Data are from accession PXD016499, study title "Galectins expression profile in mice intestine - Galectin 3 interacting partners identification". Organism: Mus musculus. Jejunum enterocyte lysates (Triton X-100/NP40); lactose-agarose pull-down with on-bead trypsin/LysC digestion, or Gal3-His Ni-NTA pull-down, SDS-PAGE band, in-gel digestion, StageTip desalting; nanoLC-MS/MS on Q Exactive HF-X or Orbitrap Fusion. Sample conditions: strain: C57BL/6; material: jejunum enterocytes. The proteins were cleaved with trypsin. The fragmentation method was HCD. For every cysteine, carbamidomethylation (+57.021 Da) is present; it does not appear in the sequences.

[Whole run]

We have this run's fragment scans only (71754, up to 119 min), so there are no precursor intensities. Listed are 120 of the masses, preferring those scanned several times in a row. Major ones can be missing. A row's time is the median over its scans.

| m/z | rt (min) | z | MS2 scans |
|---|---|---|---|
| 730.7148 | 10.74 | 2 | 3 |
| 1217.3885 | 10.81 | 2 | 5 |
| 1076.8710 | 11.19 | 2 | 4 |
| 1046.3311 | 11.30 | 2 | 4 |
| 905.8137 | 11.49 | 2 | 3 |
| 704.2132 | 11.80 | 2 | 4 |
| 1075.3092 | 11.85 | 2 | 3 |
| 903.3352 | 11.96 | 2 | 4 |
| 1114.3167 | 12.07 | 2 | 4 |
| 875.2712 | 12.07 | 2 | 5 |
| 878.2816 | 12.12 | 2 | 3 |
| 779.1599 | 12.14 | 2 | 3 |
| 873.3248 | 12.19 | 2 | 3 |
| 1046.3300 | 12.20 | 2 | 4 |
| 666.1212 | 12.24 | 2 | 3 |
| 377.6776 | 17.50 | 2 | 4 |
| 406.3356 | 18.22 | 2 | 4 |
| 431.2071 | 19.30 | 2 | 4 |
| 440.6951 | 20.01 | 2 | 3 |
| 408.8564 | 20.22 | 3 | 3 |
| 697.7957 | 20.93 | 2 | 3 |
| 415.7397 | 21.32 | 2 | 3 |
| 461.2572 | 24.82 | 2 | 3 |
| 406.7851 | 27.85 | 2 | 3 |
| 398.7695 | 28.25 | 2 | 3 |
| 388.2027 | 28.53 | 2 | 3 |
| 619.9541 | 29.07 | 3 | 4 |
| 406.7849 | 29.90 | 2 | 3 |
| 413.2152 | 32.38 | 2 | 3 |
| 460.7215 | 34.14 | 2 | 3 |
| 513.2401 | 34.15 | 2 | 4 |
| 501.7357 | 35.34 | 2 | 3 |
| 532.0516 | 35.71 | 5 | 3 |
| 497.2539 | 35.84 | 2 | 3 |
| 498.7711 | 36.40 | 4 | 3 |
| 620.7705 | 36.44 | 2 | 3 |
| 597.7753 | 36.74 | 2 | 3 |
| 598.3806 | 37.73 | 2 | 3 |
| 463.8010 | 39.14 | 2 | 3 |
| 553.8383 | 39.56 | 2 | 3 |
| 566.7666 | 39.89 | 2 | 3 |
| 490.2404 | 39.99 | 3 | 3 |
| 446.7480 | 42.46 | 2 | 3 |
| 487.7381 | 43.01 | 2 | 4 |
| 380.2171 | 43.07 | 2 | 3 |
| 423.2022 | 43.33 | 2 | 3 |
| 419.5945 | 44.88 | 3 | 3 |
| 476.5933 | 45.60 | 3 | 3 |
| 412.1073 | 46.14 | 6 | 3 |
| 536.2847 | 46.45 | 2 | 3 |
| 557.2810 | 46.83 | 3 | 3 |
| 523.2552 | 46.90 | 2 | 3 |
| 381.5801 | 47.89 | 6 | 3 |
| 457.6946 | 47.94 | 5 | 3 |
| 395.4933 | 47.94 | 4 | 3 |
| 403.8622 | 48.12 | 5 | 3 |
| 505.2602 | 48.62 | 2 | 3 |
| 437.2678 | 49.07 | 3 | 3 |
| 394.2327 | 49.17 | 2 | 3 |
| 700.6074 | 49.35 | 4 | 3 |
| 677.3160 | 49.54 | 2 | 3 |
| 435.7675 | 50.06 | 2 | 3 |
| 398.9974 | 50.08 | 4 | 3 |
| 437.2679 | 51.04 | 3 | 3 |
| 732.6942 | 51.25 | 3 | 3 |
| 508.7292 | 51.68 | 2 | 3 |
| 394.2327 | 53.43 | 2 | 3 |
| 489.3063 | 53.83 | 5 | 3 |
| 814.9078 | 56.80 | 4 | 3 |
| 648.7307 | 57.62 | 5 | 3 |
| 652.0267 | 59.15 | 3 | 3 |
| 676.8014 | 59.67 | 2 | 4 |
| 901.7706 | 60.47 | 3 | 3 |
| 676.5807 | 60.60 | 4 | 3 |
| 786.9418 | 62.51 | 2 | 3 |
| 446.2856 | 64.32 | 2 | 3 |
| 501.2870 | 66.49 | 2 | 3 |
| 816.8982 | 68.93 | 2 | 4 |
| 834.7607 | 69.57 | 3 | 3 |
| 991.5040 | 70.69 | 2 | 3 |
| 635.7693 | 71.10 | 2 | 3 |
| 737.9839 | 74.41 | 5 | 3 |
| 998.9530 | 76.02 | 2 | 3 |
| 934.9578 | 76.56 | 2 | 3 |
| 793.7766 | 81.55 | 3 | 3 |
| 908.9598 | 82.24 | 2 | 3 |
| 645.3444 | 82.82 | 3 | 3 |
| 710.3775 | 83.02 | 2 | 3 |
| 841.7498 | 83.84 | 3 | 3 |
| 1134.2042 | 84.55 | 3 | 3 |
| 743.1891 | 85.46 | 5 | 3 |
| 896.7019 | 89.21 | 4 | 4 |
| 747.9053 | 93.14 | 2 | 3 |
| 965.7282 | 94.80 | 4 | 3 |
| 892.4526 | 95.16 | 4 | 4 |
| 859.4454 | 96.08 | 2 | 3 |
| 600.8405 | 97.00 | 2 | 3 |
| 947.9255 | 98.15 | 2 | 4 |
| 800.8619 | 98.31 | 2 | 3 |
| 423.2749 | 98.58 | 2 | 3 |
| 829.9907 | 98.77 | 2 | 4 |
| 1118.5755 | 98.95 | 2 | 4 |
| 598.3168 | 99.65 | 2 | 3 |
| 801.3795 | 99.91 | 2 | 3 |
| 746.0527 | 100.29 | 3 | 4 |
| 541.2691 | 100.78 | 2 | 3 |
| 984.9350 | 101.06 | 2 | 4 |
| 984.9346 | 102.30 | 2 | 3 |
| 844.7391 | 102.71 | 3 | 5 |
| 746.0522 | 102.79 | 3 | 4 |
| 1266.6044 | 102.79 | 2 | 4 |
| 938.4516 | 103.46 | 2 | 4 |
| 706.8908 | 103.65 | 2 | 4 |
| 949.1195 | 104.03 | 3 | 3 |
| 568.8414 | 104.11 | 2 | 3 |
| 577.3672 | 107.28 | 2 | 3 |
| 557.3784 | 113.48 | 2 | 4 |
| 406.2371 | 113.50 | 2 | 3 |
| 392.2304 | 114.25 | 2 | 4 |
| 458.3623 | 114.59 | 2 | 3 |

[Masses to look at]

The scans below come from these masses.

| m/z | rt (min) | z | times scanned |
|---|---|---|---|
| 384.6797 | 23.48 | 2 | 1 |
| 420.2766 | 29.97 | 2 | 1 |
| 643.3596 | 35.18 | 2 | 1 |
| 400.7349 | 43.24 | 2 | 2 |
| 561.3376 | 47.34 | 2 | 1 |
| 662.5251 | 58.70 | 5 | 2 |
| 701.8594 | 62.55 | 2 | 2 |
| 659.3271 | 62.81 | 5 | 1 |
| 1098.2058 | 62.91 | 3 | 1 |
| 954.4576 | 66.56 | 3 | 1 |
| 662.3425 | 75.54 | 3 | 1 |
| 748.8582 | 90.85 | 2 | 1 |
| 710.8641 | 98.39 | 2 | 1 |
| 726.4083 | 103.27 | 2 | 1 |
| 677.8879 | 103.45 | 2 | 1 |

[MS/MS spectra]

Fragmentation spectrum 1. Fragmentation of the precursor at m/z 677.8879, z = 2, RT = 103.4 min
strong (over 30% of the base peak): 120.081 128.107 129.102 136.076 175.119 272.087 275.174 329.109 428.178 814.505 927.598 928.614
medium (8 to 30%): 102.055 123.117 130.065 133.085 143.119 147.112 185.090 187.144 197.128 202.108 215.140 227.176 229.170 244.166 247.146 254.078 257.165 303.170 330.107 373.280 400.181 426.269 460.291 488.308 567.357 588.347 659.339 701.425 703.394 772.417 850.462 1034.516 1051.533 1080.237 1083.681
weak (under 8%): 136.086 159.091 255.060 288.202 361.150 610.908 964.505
Assignments:
- y1, 175.119
- y4, 460.291
- y5, 588.347
- y6, 701.425
- y7, 814.505
- y8, 927.598
- y10, 1083.681
- b2, 272.087
- b3, 329.109
- b4, 428.178
- b2-H2O, 254.078
- b2-NH3, 255.060
- a4, 400.181
- internal LLQA, 426.269
Proposed peptide: [Acetyl]-NDGVLLLQALTR
Estimated confidence: likely, 75%
Competing matches: none close

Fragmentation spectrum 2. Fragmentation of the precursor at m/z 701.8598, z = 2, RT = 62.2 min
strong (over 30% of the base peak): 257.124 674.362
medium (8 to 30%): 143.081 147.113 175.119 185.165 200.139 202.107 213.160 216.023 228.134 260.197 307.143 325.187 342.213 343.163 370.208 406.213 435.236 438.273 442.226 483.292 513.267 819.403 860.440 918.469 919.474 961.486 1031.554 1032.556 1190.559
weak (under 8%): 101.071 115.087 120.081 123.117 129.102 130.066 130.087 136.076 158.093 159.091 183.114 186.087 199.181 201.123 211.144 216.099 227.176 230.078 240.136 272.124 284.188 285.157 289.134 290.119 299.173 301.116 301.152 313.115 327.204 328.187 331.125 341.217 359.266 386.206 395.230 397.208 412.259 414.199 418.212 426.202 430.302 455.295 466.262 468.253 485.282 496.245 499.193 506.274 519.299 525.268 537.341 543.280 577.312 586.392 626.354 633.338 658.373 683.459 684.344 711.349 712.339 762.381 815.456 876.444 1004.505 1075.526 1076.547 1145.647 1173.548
Assignments:
- y1, 175.119
- y3, 435.236
- y4, 506.274
- y5, 577.312
- y6, 674.362
- y7, 860.440
- y8, 961.486
- y9, 1075.526
- y10, 1190.559
- b2, 213.160
- b3, 328.187
- b4, 442.226
- b5, 543.280
- y1-NH3, 158.093
- y3-NH3, 418.212
- y10-NH3, 1173.548
- b5-H2O, 525.268
- b6-H2O, 711.349
- b6-NH3, 712.339
- a2, 185.165
- internal PAA, 240.136
- internal DNT-H2O, 313.115
- internal DNT, 331.125
- internal LDN, 343.163
- imm Y, 136.076
- imm W, 159.091
Proposed peptide: VLDNTWPAAPYR
Estimated confidence: confident, 99%
Competing matches: none close
Probable second peptide in the scan: AANILVGENLVCK (2+), giving b2 143.081, y1 147.113, b3 257.124, y2 307.143, b4 370.208, y3 406.213, b5 483.292, y4 519.299, y5 633.338, y6 762.381, y7 819.403, y8 918.469, y9 1031.554

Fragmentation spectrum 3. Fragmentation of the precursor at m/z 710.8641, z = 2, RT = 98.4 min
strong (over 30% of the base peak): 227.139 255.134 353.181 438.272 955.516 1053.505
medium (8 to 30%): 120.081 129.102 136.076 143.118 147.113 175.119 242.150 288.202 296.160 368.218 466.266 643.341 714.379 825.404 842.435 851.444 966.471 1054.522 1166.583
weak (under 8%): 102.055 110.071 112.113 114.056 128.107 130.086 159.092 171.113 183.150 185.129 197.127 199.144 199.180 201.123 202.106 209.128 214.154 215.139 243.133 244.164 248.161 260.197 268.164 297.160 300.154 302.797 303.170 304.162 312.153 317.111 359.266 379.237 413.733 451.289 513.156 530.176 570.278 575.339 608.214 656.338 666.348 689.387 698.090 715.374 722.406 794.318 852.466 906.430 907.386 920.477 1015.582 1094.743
Assignments:
- y1, 147.113
- y2, 260.197
- y3, 359.266
- y5, 575.339
- y6, 722.406
- y7, 851.444
- y8, 966.471
- y9, 1053.505
- y10, 1166.583
- b2, 255.134
- b3, 368.218
- b5, 570.278
- y1-H2O, 129.102
- y1-NH3, 130.086
- a1, 112.113
- a2, 227.139
- imm E, 102.055
- imm F, 120.081
Proposed peptide: [Delta:H(2)C(2)]-LDISDEFSEVIK
Estimated confidence: probable, 85%
Competing matches: none close

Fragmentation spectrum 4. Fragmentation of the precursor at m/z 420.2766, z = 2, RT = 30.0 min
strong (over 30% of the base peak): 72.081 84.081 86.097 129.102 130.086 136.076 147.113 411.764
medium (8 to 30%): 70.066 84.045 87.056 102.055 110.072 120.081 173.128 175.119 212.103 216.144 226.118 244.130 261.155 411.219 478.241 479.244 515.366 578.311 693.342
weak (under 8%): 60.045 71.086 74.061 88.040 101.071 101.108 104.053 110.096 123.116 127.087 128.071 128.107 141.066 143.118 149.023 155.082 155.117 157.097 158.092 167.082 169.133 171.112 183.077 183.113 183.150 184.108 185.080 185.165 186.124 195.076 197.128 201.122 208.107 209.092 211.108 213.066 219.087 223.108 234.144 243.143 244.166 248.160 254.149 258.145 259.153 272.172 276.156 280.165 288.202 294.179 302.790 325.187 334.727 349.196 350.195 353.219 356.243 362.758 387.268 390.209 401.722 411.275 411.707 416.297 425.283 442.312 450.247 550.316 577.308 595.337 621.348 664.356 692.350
Assignments:
- y1, 147.113
- y3, 416.297
- y4, 515.366
- b1, 155.082
- b2, 212.103
- b3, 325.187
- y1-H2O, 129.102
- y1-NH3, 130.086
- y6-NH3++, 334.727
- b2-NH3, 195.076
- a1, 127.087
- a2, 184.108
- precursor-H2O++, 411.275
- precursor-NH3++, 411.764
- imm V, 72.081
- imm Q-NH3, 84.045
- imm K-NH3, 84.081
- imm L/I, 86.097
- imm Q, 101.071
- imm K, 101.108
Proposed peptide: [Delta:H(2)C(2)]-QGLVIRK
Estimated confidence: probable, 85%
Competing matches: none close

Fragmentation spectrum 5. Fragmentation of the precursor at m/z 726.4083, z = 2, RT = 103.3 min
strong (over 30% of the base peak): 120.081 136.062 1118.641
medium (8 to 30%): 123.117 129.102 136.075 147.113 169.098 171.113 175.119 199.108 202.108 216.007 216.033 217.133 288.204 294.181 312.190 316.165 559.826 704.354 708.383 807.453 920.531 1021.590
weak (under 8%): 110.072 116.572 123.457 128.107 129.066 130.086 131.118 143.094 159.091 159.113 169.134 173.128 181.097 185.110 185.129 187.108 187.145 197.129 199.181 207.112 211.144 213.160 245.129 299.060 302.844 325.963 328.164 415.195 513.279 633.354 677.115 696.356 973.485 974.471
Assignments:
- y1, 175.119
- y2, 288.204
- y5, 708.383
- y6, 807.453
- y7, 920.531
- y8, 1021.590
- y9, 1118.641
- y9++, 559.826
- y10++, 633.354
- b2, 187.108
- b2-H2O, 169.098
- b3-H2O, 316.165
- a2, 159.113
- internal PT-CO, 171.113
- internal PT-H2O, 181.097
- internal PT, 199.108
- internal LV, 213.160
- internal FP-CO, 217.133
- internal FP, 245.129
- internal PTL-H2O, 294.181
- internal PTL, 312.190
- imm F, 120.081
Proposed peptide: VSFPTLVCFLIR
Estimated confidence: confident, 99%
Competing matches: none close

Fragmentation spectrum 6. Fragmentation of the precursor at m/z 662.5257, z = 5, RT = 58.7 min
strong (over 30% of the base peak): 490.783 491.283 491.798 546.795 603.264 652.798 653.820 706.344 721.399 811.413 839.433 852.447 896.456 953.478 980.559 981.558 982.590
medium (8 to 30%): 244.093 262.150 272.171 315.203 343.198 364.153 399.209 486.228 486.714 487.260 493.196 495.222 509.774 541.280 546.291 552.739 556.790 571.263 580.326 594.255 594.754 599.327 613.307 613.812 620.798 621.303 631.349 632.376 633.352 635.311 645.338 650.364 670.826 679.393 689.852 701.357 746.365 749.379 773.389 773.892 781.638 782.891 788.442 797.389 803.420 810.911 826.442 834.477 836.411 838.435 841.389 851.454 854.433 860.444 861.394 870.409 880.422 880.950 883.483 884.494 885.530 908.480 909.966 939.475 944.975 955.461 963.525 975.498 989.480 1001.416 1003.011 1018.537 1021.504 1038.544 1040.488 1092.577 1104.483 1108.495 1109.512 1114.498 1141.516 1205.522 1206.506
Assignments:
- y2, 262.150
- y3, 399.209
- y5, 599.327
- y6, 746.365
- y7, 861.394
- y8++, 495.222
- y9, 1104.483
- y9++, 552.739
- y10, 1205.522
- y10++, 603.264
- y11++, 652.798
- b3, 244.093
- b8, 838.435
- b10, 1038.544
- b13++, 701.357
- b14++, 782.891
- b15++, 839.433
- b16++, 896.456
- b17++, 953.478
- b18++, 1003.011
- y7-CH4SO, 797.389
- y8-NH3++, 486.714
- y10-CH4SO, 1141.516
- y10-CH4SO++, 571.263
- y10-H2O++, 594.255
- y10-NH3++, 594.754
- y11-CH4SO++, 620.798
- b14-H2O++, 773.892
- b17-NH3++, 944.975
- y11-CH4SO++ 13C, 621.303
Proposed peptide: GEGELVRPLSPHEYINNVVTDQDM[Oxidation]SLHSR
Estimated confidence: confident, 99%
Competing matches: none close

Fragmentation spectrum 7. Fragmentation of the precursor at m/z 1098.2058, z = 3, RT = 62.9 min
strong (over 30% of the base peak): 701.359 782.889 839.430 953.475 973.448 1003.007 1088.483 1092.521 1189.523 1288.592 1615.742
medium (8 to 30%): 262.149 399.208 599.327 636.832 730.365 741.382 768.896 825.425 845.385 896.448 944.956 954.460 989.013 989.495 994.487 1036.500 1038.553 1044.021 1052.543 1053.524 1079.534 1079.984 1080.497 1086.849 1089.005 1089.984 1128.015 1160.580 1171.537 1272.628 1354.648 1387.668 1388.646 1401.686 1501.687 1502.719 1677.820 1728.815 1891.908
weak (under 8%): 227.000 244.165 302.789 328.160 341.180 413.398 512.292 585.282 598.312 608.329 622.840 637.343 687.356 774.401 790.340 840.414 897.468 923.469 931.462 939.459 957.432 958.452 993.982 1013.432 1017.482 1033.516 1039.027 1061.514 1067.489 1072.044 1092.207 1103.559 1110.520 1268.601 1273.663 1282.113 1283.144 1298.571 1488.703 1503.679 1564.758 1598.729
Against scan 6, the neutral mass is about 16.00 Da lighter. Shared peaks include scan 6's b14++, b15++, b16++, b17++, b18++, y2, y3 and y5. Shifted by that mass: that scan's y6 to 730.365, y7 to 845.385, y9 to 1088.483, y10 to 1189.523.
Assignments:
- y2, 262.149
- y3, 399.208
- y4, 512.292
- y5, 599.327
- y6, 730.365
- y7, 845.385
- y8, 973.448
- y9, 1088.483
- y10, 1189.523
- y11, 1288.592
- y12, 1387.668
- y13, 1501.687
- y14, 1615.742
- y15, 1728.815
- y16, 1891.908
- y19++, 1128.015
- y20++, 1171.537
- y23++, 1354.648
- b6, 585.282
- b7, 741.382
- b10, 1038.553
- b12++, 636.832
- b13, 1401.686
- b13++, 701.359
- b14, 1564.758
- b14++, 782.889
- b15++, 839.430
- b16++, 896.448
- b17++, 953.475
- b18++, 1003.007
- b19++, 1052.543
- b21++, 1160.580
- b23++, 1282.113
- y14-NH3, 1598.729
- b17-NH3++, 944.956
- b18-NH3++, 994.487
- b19-NH3++, 1044.021
- precursor-H2O+++, 1092.207
- precursor-NH3+++, 1092.521
- internal NNV, 328.160
Proposed peptide: GEGELVRPLSPHEYINNVVTDQDMSLHSR
Estimated confidence: confident, 99%
Competing matches: none close

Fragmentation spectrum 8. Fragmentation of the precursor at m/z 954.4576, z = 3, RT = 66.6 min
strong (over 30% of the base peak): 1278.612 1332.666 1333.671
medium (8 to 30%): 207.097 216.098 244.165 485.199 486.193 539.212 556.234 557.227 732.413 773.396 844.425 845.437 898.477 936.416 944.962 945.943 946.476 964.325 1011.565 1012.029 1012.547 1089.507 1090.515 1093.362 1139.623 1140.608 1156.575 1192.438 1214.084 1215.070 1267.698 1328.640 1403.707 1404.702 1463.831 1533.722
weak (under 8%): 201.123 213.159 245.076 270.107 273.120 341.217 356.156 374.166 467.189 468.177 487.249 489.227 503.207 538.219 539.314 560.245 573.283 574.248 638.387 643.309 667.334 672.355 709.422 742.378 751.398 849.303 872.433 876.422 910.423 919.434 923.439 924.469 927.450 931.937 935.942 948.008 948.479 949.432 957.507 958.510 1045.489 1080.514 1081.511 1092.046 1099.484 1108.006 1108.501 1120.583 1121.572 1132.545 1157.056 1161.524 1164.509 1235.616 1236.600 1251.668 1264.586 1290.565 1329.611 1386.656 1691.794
Assignments:
- y2, 207.097
- b2, 213.159
- b3, 341.217
- b7, 751.398
- b8, 898.477
- b9, 1011.565
- b10, 1139.623
- b11, 1267.698
- b13, 1463.831
- b13++, 732.413
- b18++, 1012.029
- b19++, 1092.046
- b20++, 1156.575
- b21++, 1214.084
- b22++, 1278.612
Proposed peptide: VIQATTHFLQKPVPGFEECEDEVTS
Estimated confidence: confident, 99%
Competing matches: none close

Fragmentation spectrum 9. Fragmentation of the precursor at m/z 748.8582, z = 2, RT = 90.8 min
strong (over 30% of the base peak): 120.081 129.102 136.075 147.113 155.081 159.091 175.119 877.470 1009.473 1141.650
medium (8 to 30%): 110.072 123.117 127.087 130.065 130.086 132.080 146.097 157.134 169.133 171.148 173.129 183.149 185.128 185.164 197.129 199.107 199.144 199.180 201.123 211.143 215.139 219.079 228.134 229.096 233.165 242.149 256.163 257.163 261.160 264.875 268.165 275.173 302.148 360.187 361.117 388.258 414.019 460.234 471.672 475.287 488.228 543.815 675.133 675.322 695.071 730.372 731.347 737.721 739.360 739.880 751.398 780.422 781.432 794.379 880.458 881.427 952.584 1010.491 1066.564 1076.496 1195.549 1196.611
Assignments:
- y1, 147.113
- y2, 275.173
- y3, 388.258
- y4, 475.287
- y6, 751.398
- y7, 880.458
- y8, 1009.473
- y9, 1195.549
- b2, 155.081
- b3, 302.148
- b4, 488.228
- y1-H2O, 129.102
- y1-NH3, 130.086
- a2, 127.087
- a4, 460.234
- imm F, 120.081
- imm W, 159.091
Proposed peptide: [Delta:H(2)C(2)]-AGFWEEFESLQK
Estimated confidence: probable, 85%
Competing matches: none close

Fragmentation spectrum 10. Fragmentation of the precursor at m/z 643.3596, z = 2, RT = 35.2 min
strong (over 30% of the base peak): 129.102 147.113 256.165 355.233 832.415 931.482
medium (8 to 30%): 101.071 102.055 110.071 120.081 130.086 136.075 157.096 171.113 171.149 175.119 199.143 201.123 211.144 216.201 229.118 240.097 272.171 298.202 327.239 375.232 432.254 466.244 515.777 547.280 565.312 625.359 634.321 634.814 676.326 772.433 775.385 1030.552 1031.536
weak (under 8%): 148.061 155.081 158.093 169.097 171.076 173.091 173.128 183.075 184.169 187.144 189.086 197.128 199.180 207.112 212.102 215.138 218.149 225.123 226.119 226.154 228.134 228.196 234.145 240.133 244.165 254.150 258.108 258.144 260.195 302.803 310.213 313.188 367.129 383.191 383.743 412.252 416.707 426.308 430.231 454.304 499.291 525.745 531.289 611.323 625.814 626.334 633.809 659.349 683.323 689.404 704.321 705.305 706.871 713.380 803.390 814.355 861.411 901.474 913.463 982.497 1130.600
Assignments:
- y1, 147.113
- y3, 432.254
- y4, 547.280
- y5, 676.326
- y6, 775.385
- y7, 832.415
- y7++, 416.707
- y8, 931.482
- y8++, 466.244
- y9, 1030.552
- y9++, 515.777
- y10++, 565.312
- b2, 157.096
- b3, 256.165
- b4, 355.233
- b5, 454.304
- y1-NH3, 130.086
- y2-H2O, 258.144
- y8-H2O, 913.463
- a2, 129.102
- a4, 327.239
- a5, 426.308
- internal VV-CO, 171.149
- internal VV, 199.143
- internal VE-CO, 201.123
- internal VE, 229.118
- imm E, 102.055
Proposed peptide: GVVVVGVEDREK
Estimated confidence: confident, 99%
Competing matches: none close

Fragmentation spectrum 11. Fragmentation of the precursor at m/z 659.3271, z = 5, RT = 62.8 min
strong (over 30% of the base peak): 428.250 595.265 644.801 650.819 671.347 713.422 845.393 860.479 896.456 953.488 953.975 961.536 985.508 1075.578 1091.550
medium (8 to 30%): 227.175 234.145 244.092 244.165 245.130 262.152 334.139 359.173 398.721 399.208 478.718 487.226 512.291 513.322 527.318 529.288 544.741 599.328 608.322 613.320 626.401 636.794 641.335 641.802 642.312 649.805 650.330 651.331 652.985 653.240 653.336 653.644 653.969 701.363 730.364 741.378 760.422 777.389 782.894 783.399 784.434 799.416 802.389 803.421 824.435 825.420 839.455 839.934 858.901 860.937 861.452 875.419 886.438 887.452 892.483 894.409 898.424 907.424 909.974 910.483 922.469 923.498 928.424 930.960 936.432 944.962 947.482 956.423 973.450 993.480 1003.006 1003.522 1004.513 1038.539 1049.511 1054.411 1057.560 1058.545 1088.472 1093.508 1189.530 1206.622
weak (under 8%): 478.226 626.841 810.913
The same neutral mass as scan 7, at another charge and at about the same time. The peaks in common include that scan's y3, y4, y5, y6, y7, y8, y9 and y10.
Assignments:
- y2, 262.152
- y3, 399.208
- y4, 512.291
- y5, 599.328
- y6, 730.364
- y7, 845.393
- y8, 973.450
- y8++, 487.226
- y9, 1088.472
- y9++, 544.741
- y10, 1189.530
- y10++, 595.265
- y11++, 644.801
- b3, 244.092
- b7, 741.378
- b10, 1038.539
- b13++, 701.363
- b14++, 782.894
- b16++, 896.456
- b17++, 953.488
- b18++, 1003.006
- y8-NH3, 956.423
- y8-H2O++, 478.226
- y8-NH3++, 478.718
- b16-H2O++, 887.452
- b17-NH3++, 944.962
- b14++ 13C, 783.399
Proposed peptide: GEGELVRPLSPHEYINNVVTDQDMSLHSR
Estimated confidence: confident, 99%
Competing matches: none close

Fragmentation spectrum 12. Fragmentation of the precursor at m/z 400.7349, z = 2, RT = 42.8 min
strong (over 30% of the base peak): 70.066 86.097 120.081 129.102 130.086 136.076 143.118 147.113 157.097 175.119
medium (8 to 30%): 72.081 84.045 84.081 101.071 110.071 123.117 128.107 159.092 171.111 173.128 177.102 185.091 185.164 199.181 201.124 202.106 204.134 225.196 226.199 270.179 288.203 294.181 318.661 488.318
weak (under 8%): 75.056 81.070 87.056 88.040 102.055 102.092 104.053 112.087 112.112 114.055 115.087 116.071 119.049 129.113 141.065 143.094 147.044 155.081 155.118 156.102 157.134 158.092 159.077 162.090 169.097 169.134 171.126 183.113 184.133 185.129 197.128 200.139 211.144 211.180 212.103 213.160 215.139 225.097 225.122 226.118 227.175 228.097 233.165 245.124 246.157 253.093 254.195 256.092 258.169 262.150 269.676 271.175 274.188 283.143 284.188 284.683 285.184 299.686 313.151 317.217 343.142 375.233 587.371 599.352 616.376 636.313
Assignments:
- y1, 175.119
- y2, 262.150
- y3, 375.233
- y4, 488.318
- y5, 616.376
- b1, 114.055
- b2, 185.091
- b3, 313.151
- y1-NH3, 158.092
- y2-NH3, 245.124
- y5-NH3, 599.352
- y5-H2O++, 299.686
- a2, 157.097
- imm Q-NH3, 84.045
- imm L/I, 86.097
- imm Q, 101.071
- imm R-NH3, 112.087
- imm R, 129.113
Proposed peptide: [Delta:H(2)C(2)]-SAQLLSR
Estimated confidence: likely, 70%
Competing matches: none close

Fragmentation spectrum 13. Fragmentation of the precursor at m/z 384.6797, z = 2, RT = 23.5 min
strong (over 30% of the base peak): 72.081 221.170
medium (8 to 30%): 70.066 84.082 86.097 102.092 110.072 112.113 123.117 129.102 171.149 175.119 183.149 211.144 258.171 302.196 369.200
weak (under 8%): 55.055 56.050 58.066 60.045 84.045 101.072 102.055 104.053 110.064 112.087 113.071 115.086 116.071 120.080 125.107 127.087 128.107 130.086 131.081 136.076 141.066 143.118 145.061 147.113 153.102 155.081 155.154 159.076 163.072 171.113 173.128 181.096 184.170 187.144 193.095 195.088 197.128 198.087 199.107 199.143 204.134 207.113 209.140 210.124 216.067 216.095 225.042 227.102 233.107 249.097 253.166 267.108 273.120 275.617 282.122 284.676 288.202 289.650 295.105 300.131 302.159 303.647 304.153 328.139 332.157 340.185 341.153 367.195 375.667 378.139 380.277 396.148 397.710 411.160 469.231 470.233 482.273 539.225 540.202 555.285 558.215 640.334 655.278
Assignments: no assignments
Proposed peptide: no reliable match

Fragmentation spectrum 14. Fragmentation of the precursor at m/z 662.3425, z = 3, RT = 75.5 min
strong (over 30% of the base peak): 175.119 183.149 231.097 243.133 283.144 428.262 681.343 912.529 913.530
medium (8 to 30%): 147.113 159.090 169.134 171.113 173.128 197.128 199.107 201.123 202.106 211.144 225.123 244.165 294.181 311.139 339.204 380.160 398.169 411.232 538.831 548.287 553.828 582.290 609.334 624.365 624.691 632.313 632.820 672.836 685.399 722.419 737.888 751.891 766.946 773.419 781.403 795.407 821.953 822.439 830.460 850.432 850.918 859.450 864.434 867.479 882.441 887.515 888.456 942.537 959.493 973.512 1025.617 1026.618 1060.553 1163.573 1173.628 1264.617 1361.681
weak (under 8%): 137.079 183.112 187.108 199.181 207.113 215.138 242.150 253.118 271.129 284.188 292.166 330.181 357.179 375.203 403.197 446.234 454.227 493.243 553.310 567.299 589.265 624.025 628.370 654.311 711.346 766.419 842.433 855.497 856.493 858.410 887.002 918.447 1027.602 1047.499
Assignments:
- y1, 175.119
- y6, 773.419
- y7, 888.456
- y8, 959.493
- y10, 1163.573
- y10++, 582.290
- y11, 1264.617
- y11++, 632.820
- y12, 1361.681
- y12++, 681.343
- y13++, 737.888
- b2, 311.139
- b3, 398.169
- b7, 822.439
- y12-NH3++, 672.836
- b3-H2O, 380.160
- b4-H2O, 493.243
- a2, 283.144
- internal ENI, 357.179
- internal PTGF, 403.197
- internal PTGFAD, 589.265
Proposed peptide: YFSLIPTGFADENINKR
Estimated confidence: confident, 99%
Competing matches: none close

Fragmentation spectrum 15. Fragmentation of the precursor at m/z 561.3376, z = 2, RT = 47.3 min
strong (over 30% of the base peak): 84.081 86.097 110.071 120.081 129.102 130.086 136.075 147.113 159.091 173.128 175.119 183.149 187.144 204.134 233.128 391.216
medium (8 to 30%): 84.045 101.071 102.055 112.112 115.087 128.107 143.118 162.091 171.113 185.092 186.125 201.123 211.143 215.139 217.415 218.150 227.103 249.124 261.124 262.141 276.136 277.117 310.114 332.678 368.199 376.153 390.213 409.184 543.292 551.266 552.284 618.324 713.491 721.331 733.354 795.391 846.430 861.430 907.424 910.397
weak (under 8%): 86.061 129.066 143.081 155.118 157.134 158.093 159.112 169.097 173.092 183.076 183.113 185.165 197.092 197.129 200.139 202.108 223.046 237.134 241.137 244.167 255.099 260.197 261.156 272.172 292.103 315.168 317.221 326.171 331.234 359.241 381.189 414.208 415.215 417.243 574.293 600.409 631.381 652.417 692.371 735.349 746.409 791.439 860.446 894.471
Assignments:
- y1, 147.113
- y2, 218.150
- y3, 331.234
- y6, 600.409
- y7, 713.491
- b3, 310.114
- b4, 409.184
- b7, 692.371
- b8, 791.439
- y1-H2O, 129.102
- y1-NH3, 130.086
- y2-H2O, 200.139
- y2-NH3, 201.123
- b3-H2O, 292.103
- a4, 381.189
- imm K-NH3, 84.081
- imm L/I, 86.097
- imm H, 110.071
Proposed peptide: GDHVIGIVIAK
Estimated confidence: confident, 99%
Competing matches: none close

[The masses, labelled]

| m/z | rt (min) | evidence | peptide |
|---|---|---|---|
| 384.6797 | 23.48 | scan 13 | not assigned |
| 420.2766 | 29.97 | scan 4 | [Delta:H(2)C(2)]-QGLVIRK |
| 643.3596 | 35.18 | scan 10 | GVVVVGVEDREK |
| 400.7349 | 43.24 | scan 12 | [Delta:H(2)C(2)]-SAQLLSR (uncertain) |
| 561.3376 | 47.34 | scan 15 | GDHVIGIVIAK |
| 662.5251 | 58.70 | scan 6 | GEGELVRPLSPHEYINNVVTDQDM[Oxidation]SLHSR |
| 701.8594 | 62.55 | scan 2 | VLDNTWPAAPYR |
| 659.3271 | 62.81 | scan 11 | GEGELVRPLSPHEYINNVVTDQDMSLHSR |
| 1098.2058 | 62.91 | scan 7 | GEGELVRPLSPHEYINNVVTDQDMSLHSR |
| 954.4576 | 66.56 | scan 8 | VIQATTHFLQKPVPGFEECEDEVTS |
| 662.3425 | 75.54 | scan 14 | YFSLIPTGFADENINKR |
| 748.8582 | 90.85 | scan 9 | [Delta:H(2)C(2)]-AGFWEEFESLQK |
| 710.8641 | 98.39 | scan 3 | [Delta:H(2)C(2)]-LDISDEFSEVIK |
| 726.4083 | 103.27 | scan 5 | VSFPTLVCFLIR |
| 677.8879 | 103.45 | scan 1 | [Acetyl]-NDGVLLLQALTR (uncertain) |